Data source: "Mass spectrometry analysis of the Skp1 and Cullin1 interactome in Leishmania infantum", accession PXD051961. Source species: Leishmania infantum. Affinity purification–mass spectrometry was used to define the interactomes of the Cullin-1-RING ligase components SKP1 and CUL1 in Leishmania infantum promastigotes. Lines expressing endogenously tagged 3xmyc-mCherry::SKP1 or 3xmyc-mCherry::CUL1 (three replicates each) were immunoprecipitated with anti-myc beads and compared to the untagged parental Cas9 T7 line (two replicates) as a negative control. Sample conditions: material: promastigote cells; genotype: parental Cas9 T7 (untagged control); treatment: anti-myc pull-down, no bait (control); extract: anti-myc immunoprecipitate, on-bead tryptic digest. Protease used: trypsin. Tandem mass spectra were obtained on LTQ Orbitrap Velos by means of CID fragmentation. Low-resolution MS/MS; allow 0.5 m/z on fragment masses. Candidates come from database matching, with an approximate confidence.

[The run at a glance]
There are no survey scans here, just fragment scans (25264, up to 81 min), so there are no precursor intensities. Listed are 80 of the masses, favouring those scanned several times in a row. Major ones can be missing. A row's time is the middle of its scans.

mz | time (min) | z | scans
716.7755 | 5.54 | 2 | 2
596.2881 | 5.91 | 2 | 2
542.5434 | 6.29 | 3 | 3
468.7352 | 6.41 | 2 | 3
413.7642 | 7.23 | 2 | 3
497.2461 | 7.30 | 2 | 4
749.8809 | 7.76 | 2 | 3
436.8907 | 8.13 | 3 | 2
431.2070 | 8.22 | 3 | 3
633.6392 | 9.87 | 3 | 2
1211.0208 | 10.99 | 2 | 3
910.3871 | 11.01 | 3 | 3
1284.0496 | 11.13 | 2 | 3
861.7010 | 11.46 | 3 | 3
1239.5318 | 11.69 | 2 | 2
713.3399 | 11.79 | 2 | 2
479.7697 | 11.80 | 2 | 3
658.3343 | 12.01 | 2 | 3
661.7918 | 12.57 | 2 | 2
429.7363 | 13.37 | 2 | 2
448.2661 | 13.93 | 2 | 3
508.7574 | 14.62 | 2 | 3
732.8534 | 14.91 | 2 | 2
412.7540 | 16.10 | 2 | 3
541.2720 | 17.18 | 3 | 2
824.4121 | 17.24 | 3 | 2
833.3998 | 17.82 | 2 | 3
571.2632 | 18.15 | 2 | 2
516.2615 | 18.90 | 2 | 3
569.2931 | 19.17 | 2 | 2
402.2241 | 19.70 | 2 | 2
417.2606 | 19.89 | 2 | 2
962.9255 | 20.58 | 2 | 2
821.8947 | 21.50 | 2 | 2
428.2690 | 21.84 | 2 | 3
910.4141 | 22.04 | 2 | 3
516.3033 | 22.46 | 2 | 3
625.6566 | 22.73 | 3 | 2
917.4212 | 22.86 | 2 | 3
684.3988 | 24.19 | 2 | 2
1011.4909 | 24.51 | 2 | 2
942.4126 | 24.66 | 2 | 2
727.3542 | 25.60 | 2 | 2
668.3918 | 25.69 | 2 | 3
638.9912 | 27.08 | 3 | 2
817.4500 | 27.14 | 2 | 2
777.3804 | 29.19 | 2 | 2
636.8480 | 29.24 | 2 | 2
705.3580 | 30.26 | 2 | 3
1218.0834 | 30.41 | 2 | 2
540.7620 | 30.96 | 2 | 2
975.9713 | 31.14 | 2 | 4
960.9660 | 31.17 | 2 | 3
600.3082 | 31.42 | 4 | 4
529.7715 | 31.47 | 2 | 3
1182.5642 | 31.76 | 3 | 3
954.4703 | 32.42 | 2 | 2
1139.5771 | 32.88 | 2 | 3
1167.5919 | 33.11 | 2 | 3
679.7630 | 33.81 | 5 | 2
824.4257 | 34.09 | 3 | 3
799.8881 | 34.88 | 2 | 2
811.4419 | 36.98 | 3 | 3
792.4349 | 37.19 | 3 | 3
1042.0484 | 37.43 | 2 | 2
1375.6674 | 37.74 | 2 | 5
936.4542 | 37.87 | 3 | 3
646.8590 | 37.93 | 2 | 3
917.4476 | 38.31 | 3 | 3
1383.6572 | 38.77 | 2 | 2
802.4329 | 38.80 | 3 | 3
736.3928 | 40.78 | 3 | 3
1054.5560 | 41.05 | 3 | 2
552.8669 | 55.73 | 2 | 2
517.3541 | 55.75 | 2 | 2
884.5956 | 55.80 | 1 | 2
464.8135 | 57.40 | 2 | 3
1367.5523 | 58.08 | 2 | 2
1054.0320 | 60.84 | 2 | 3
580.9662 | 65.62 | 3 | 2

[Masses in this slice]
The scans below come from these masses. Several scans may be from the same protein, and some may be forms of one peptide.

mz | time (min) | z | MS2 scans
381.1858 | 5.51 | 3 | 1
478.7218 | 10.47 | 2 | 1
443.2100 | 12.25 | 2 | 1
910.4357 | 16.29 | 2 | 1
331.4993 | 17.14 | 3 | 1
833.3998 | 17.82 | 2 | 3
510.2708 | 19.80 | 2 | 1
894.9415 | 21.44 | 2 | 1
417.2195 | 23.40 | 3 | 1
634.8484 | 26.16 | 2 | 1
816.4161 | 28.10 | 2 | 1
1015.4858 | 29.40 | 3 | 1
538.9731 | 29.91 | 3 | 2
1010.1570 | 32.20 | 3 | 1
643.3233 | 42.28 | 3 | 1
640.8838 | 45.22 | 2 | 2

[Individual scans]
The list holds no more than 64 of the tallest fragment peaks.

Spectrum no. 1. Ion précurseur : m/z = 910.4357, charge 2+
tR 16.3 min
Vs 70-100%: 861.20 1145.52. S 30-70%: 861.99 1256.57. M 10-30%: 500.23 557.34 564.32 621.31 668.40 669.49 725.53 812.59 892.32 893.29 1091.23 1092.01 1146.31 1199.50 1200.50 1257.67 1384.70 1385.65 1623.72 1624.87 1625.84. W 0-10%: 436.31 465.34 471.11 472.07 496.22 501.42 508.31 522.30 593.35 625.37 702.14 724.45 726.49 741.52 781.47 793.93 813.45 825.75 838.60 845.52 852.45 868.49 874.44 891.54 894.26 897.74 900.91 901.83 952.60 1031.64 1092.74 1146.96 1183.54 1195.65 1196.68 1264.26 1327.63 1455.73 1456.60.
Possible peptides:
1. VPPAAGAGPAYQDEYGTR - 99%
Source protein: Hypothetical_protein_-_conserved (LINF_050013800, A0A6L0WIK1)
Assignments:
  496.22 y4
  625.37 y5
  868.49 y7
  1199.50 y10
  1256.57 y11
  1327.63 y12
  1384.70 y13
  1455.73 y14
  1623.72 y16
  812.59 y16²⁺
  861.20 y17²⁺
  436.31 b5
  564.32 b7
  621.31 b8
  952.60 b11
  1195.65 b13
  465.34 a6
  593.35 a8
  1196.68 b13+i
  1200.50 y10+i
  1257.67 y11+i
  1385.65 y13+i
  1624.87 y16+i

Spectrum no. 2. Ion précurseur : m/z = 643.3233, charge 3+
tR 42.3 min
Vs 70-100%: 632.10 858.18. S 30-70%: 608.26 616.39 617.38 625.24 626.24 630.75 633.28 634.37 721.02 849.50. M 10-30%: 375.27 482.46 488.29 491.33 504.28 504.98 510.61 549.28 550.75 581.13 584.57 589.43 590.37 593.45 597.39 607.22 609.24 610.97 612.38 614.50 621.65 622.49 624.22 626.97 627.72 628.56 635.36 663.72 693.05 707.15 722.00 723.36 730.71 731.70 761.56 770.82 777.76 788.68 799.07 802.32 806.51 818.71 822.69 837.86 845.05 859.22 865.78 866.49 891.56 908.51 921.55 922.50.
Possible peptides:
1. NVAALYEFVDGNFLNNK - 99%
Source protein: Large ribosomal subunit protein uL29m (LINF_040007800, A0A6L0WI83)
Assignments:
  375.27 y3
  488.29 y4
  806.51 y7
  921.55 y8
  584.57 y10²⁺
  730.71 y12²⁺
  822.69 y14²⁺
  858.18 y15²⁺
  761.56 b7
  908.51 b8
  504.28 b9²⁺
  590.37 b11²⁺
  721.02 b13²⁺
  617.38 y5-H2O
  922.50 y8+i

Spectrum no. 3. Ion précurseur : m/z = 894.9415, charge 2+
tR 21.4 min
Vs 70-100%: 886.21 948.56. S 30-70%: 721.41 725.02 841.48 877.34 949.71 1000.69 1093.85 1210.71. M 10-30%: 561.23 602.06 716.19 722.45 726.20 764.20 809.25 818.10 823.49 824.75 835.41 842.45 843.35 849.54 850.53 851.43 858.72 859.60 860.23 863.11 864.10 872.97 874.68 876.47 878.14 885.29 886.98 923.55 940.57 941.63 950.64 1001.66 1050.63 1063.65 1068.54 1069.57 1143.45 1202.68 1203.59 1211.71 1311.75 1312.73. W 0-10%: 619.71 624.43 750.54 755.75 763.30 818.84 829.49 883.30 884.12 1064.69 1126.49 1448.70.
Possible peptides:
1. GPWHTFDVKPGQYTR - 99%
Source protein: cytochrome-b5 reductase (LINJ_22_0590, A4HZV5)
Assignments:
  624.43 y5
  721.41 y6
  849.54 y7
  948.56 y8
  1063.65 y9
  1210.71 y10
  1311.75 y11
  1448.70 y12
  725.02 y12²⁺
  818.10 y13²⁺
  841.48 b7
  940.57 b8
  1068.54 b9
  561.23 b5-H2O
  823.49 b7-H2O
  1050.63 b9-H2O
  886.21 prec-H2O²⁺
  722.45 y6+i
  842.45 b7+i
  941.63 b8+i
  949.71 y8+i
  1064.69 y9+i
  1069.57 b9+i
  1211.71 y10+i
  1312.73 y11+i

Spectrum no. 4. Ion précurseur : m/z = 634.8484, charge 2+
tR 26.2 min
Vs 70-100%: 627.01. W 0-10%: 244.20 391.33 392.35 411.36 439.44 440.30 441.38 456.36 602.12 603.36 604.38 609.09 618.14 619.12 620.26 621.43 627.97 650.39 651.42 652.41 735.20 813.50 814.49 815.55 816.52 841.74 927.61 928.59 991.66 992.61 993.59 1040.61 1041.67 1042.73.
Possible peptides:
1. QTLLYSATFPK - 90%
Source protein: Probable eukaryotic initiation factor 4A (LINF_320009100, A0A6L0XLA9)
Assignments:
  244.20 y2
  650.39 y6
  813.50 y7
  439.44 b4-NH3

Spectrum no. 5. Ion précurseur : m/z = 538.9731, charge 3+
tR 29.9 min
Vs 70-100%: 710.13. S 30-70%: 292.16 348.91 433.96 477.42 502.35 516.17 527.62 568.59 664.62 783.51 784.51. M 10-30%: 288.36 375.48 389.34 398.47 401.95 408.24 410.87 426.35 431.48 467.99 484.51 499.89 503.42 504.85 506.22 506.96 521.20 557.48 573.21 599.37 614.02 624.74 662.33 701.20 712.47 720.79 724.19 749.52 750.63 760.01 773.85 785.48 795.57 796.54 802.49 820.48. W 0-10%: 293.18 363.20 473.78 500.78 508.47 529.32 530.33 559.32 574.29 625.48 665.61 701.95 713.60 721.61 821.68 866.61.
Possible peptides:
1. TRLDLPVASC[Carbamidomethyl]ITLR - 99%
Source protein: cytochrome-b5 reductase (LINJ_22_0590, A4HZV5)
Assignments:
  288.36 y2
  389.34 y3
  502.35 y4
  749.52 y6
  820.48 y7
  410.87 y7²⁺
  599.37 b5
  348.91 b6²⁺
  795.57 b7
  398.47 b7²⁺
  866.61 b8
  433.96 b8²⁺
  477.42 b9²⁺
  557.48 b10²⁺
  664.62 b12²⁺
  614.02 b11²⁺ or y11-H2O²⁺
  503.42 y4+i
  796.54 b7+i
  821.68 y7+i

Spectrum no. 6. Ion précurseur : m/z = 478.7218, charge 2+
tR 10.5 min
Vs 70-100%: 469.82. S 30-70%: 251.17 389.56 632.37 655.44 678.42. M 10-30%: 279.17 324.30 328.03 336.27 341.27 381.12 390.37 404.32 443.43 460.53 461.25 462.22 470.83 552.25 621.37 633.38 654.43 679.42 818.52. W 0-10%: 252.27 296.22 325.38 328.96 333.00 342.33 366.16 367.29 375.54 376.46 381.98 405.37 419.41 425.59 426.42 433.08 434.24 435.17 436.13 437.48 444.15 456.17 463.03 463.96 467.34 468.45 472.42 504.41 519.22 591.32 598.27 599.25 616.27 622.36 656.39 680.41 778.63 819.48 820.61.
Possible peptides:
1. DYSSYPPK - 95%
Source protein: cytochrome-b5 reductase (LINJ_22_0590, A4HZV5)
Assignments:
  341.27 y3
  504.41 y4
  591.32 y5
  296.22 y5²⁺
  678.42 y6
  279.17 b2
  366.16 b3
  616.27 b5
  324.30 y3-NH3
  435.17 b4-H2O
  598.27 b5-H2O
  251.17 a2
  469.82 prec-H2O²⁺
  599.25 b5-H2O+i
  679.42 y6+i

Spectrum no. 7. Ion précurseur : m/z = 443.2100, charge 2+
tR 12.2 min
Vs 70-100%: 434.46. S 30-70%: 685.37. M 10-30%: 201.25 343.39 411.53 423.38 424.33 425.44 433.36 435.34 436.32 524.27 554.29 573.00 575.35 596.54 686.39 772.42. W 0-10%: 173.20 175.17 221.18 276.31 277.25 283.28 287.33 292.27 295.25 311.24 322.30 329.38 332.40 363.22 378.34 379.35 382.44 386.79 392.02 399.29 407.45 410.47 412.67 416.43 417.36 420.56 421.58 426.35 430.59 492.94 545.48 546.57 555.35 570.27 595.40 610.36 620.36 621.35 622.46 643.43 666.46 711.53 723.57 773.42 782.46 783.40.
Possible peptides:
1. LSDM[Oxidation]FTR - 99%
Source protein: Probable eukaryotic initiation factor 4A (LINF_320009100, A0A6L0XLA9)
Assignments:
  175.17 y1
  276.31 y2
  423.38 y3
  570.27 y4
  685.37 y5
  343.39 y5²⁺
  772.42 y6
  386.79 y6²⁺
  201.25 b2
  610.36 b5
  711.53 b6
  173.20 a2
  434.46 prec-H2O²⁺
  686.39 y5+i
  773.42 y6+i

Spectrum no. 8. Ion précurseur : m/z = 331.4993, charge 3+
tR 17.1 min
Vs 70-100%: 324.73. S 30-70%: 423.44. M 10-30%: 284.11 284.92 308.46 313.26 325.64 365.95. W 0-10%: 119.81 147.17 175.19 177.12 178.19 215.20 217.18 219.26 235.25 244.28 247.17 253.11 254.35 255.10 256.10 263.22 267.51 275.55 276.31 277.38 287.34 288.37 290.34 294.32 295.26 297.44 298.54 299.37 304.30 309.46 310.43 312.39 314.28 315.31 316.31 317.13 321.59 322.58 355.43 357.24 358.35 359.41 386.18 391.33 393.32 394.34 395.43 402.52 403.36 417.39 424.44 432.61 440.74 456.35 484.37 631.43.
Possible peptides:
1. FDVFEAHK - 99%
Source protein: Large ribosomal subunit protein uL29m (LINF_040007800, A0A6L0WI83)
Assignments:
  147.17 y1
  284.11 y2
  484.37 y4
  631.43 y5
  365.95 y6²⁺
  423.44 y7²⁺
  263.22 b2

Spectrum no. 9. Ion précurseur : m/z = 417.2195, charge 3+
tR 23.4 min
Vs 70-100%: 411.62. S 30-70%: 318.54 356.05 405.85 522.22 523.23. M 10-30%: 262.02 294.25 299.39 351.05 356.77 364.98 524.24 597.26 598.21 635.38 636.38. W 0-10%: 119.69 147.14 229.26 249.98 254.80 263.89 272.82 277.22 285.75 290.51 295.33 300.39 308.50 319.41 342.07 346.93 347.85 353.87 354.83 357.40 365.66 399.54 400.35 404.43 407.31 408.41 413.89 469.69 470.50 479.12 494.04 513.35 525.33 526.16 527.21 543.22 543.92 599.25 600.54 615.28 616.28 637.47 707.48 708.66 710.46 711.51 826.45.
Possible peptides:
1. EREEALDIFK - 99%
Source protein: Probable eukaryotic initiation factor 4A (LINF_320009100, A0A6L0XLA9)
Assignments:
  294.25 y2
  407.31 y3
  522.22 y4
  262.02 y4²⁺
  635.38 y5
  318.54 y5²⁺
  353.87 y6²⁺
  615.28 b5
  364.98 b6²⁺
  526.16 b4-H2O
  597.26 b5-H2O
  598.21 b5-NH3
  299.39 b5-H2O²⁺
  356.05 b6-H2O²⁺ or b6-NH3²⁺
  411.62 prec-H2O³⁺
  599.25 b5-NH3+i

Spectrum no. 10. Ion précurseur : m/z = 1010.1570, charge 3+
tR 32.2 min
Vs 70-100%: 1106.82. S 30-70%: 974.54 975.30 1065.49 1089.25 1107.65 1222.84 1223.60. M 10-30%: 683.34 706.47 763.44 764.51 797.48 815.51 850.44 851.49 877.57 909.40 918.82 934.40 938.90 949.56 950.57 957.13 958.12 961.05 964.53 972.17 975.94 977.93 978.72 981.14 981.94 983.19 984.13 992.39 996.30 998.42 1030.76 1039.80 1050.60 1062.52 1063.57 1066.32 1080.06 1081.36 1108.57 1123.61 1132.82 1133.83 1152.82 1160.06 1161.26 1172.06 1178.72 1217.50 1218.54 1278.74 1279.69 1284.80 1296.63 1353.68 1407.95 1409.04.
Possible peptides:
1. VIIQETMPGPDHQGDSC[Carbamidomethyl]VLVSGPPSFMK selected as M+2 - 90%
Source protein: cytochrome-b5 reductase (LINJ_22_0590, A4HZV5)
Assignments:
  706.47 y6
  763.44 y7
  850.44 y8
  949.56 y9
  1062.52 y10
  981.14 y18²⁺
  1106.82 y21²⁺
  1172.06 y22²⁺
  1222.84 y23²⁺
  1407.95 y26²⁺
  815.51 b7
  1039.80 b19²⁺
  1089.25 b20²⁺
  1132.82 b21²⁺
  1161.26 b22²⁺
  797.48 b7-H2O
  764.51 y7+i
  851.49 y8+i
  1063.57 y10+i

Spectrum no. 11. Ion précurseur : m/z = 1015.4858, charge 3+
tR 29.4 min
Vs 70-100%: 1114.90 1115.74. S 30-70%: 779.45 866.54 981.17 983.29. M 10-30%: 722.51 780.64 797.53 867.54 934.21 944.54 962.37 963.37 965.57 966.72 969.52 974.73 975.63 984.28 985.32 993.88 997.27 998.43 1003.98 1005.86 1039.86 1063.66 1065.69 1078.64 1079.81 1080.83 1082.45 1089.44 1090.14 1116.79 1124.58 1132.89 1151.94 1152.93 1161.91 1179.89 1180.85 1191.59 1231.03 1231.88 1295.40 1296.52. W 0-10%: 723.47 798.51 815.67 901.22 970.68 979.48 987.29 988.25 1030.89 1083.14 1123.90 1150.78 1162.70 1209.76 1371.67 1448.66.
Possible peptides:
1. VIIQETMPGPDHQ[Deamidated]GDSC[Carbamidomethyl]VLVSGPPSFM[Oxidation]K selected as M+1 - 60%
2. VIIQETMPGPDHQGDSC[Carbamidomethyl]VLVSGPPSFM[Oxidation]K selected as M+2 - 25%
Deamidation and a 13C precursor both add about 1 Da.
Source protein: cytochrome-b5 reductase (LINJ_22_0590, A4HZV5)
Assignments for the first candidate:
  722.51 y6
  779.45 y7
  866.54 y8
  965.57 y9
  1078.64 y10
  1114.90 y21²⁺
  1180.85 y22²⁺
  1231.03 y23²⁺
  969.52 b9
  934.21 b17²⁺
  983.29 b18²⁺
  1161.91 b22²⁺
  797.53 b7-H2O
  723.47 y6+i
  780.64 y7+i
  867.54 y8+i
  966.72 y9+i
  970.68 b9+i

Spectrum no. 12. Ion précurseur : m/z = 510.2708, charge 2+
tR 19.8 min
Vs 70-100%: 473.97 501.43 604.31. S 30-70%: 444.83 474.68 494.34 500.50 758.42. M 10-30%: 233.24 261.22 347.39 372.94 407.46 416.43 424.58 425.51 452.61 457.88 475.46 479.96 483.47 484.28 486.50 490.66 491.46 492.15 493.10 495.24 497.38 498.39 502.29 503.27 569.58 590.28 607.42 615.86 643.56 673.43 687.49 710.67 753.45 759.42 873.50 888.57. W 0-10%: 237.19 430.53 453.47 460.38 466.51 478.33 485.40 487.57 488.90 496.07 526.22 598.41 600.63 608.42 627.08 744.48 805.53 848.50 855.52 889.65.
Possible peptides:
1. MGSHLFSLK - 99%
Source protein: cytochrome-b5 reductase (LINJ_22_0590, A4HZV5)
Assignments:
  347.39 y3
  494.34 y4
  607.42 y5
  744.48 y6
  372.94 y6²⁺
  416.43 y7²⁺
  888.57 y8
  444.83 y8²⁺
  526.22 b5
  673.43 b6
  873.50 b8
  855.52 b8-H2O
  501.43 prec-H2O²⁺
  495.24 y4+i
  608.42 y5+i
  889.65 y8+i

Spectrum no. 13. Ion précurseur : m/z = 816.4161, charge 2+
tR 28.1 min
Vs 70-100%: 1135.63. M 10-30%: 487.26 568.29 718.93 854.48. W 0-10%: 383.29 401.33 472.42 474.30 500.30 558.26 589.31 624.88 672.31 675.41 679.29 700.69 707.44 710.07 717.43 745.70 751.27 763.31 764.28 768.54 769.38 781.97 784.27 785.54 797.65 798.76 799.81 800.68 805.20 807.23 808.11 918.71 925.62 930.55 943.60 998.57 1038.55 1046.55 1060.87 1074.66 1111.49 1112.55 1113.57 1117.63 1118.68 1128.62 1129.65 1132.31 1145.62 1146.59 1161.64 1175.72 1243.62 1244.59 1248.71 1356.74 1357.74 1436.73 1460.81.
Possible peptides:
1. FQIMNNVLNAPENK - 99%
Source protein: cytochrome-b5 reductase (LINJ_22_0590, A4HZV5)
Assignments:
  487.26 y4
  558.26 y5
  672.31 y6
  785.54 y7
  998.57 y9
  1112.55 y10
  1243.62 y11
  1356.74 y12
  1074.66 b9
  1145.62 b10
  1128.62 b10-NH3
  1046.55 a9
  1117.63 a10
  1113.57 y10+i
  1129.65 b10-NH3+i
  1146.59 b10+i
  1244.59 y11+i
  1357.74 y12+i

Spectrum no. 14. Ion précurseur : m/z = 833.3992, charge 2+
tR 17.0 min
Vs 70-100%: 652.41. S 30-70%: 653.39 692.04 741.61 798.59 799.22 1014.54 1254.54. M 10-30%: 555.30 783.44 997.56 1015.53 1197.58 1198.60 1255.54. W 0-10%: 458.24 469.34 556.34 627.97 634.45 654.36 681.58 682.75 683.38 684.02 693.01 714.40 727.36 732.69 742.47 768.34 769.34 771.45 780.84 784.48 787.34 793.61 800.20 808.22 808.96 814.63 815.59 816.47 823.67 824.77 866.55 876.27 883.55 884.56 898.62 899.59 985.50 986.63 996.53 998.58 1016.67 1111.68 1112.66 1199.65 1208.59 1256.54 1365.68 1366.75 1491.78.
Possible peptides:
1. AIVQGPDSDMPPPGER - 99%
Source protein: Probable eukaryotic initiation factor 4A (LINF_320009100, A0A6L0XLA9)
Assignments:
  458.24 y4
  555.30 y5
  652.41 y6
  783.44 y7
  985.50 y9
  1197.58 y11
  1254.54 y12
  627.97 y12²⁺
  692.04 y13²⁺
  741.61 y14²⁺
  469.34 b5
  768.34 b8
  883.55 b9
  1014.54 b10
  1111.68 b11
  1208.59 b12
  1491.78 b15
  634.45 y6-H2O
  1365.68 y13-NH3
  996.53 b10-H2O
  997.56 b10-NH3
  824.77 prec-H2O²⁺
  556.34 y5+i
  653.39 y6+i
  784.48 y7+i
  884.56 b9+i
  986.63 y9+i
  998.58 b10-NH3+i
  1015.53 b10+i
  1112.66 b11+i
  1198.60 y11+i
  1255.54 y12+i
  1366.75 y13-NH3+i

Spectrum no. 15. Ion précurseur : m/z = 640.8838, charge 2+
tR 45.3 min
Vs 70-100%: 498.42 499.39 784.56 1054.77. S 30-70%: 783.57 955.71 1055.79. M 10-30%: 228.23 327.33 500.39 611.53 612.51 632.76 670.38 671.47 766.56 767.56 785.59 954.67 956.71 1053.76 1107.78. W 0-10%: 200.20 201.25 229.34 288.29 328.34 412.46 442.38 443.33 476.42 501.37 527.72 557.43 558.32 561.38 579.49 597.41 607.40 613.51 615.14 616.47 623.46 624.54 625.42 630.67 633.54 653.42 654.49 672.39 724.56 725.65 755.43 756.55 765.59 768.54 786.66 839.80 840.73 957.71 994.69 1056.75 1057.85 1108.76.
Possible peptides:
1. NIVDDLIPLLR - 99%
Source protein: Probable eukaryotic initiation factor 4A (LINF_320009100, A0A6L0XLA9)
Assignments:
  288.29 y2
  498.42 y4
  611.53 y5
  724.56 y6
  954.67 y8
  1053.76 y9
  228.23 b2
  327.33 b3
  442.38 b4
  557.43 b5
  670.38 b6
  783.57 b7
  653.42 b6-NH3
  765.59 b7-H2O
  766.56 b7-NH3
  200.20 a2
  632.76 prec-NH3²⁺

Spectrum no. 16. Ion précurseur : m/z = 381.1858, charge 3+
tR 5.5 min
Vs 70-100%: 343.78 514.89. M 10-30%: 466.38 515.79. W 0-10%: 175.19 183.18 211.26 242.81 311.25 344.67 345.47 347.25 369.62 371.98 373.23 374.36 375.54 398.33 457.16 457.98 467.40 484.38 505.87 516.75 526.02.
Possible peptides:
1. IPC[Carbamidomethyl]SSIHGDR - 99%
Source protein: Probable eukaryotic initiation factor 4A (LINF_320009100, A0A6L0XLA9)
Assignments:
  347.25 y3
  242.81 y4²⁺
  514.89 y9²⁺
  343.78 y9³⁺
  398.33 b7²⁺
  505.87 y9-H2O²⁺
  466.38 y8²⁺ or y4-H2O

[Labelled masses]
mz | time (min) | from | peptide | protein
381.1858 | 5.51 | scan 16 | IPC[Carbamidomethyl]SSIHGDR | Probable eukaryotic initiation factor 4A (A0A6L0XLA9)
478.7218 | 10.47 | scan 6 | DYSSYPPK | cytochrome-b5 reductase (A4HZV5)
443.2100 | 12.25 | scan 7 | LSDM[Oxidation]FTR | Probable eukaryotic initiation factor 4A (A0A6L0XLA9)
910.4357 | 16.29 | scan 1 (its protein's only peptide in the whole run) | VPPAAGAGPAYQDEYGTR | Hypothetical_protein_-_conserved (A0A6L0WIK1) (rests on one peptide)
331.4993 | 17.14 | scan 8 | FDVFEAHK | Large ribosomal subunit protein uL29m (A0A6L0WI83)
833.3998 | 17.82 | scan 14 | AIVQGPDSDMPPPGER | Probable eukaryotic initiation factor 4A (A0A6L0XLA9)
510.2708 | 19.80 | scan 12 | MGSHLFSLK | cytochrome-b5 reductase (A4HZV5)
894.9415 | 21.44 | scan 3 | GPWHTFDVKPGQYTR | cytochrome-b5 reductase (A4HZV5)
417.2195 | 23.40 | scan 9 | EREEALDIFK | Probable eukaryotic initiation factor 4A (A0A6L0XLA9)
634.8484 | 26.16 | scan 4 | QTLLYSATFPK | Probable eukaryotic initiation factor 4A (A0A6L0XLA9)
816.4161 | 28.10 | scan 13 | FQIMNNVLNAPENK | cytochrome-b5 reductase (A4HZV5)
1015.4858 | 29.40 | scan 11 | VIIQETMPGPDHQ[Deamidated]GDSC[Carbamidomethyl]VLVSGPPSFM[Oxidation]K selected as M+1 (uncertain) | cytochrome-b5 reductase (A4HZV5)
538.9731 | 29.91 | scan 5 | TRLDLPVASC[Carbamidomethyl]ITLR | cytochrome-b5 reductase (A4HZV5)
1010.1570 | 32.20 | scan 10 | VIIQETMPGPDHQGDSC[Carbamidomethyl]VLVSGPPSFMK selected as M+2 | cytochrome-b5 reductase (A4HZV5)
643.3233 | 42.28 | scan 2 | NVAALYEFVDGNFLNNK | Large ribosomal subunit protein uL29m (A0A6L0WI83)
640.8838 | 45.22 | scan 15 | NIVDDLIPLLR | Probable eukaryotic initiation factor 4A (A0A6L0XLA9)

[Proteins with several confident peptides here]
- Scans 2 and 8: 2 peptides of Large ribosomal subunit protein uL29m (LINF_040007800, A0A6L0WI83). These scans cover residues 9-25 and 161-168 of its 480 residues.
- Scans 3, 5, 6, 10, 11, 12 and 13: 6 peptides of cytochrome-b5 reductase (LINJ_22_0590, A4HZV5). These scans cover residues 64-77, 114-122, 131-145, 159-172, 227-254 and 261-268 of its 289 residues.
- Scans 4, 7, 9, 14, 15 and 16: 6 peptides of Probable eukaryotic initiation factor 4A (LINF_320009100, A0A6L0XLA9). These scans cover residues 272-278, 308-334, 412-421, 425-434 and 497-507 of its 614 residues.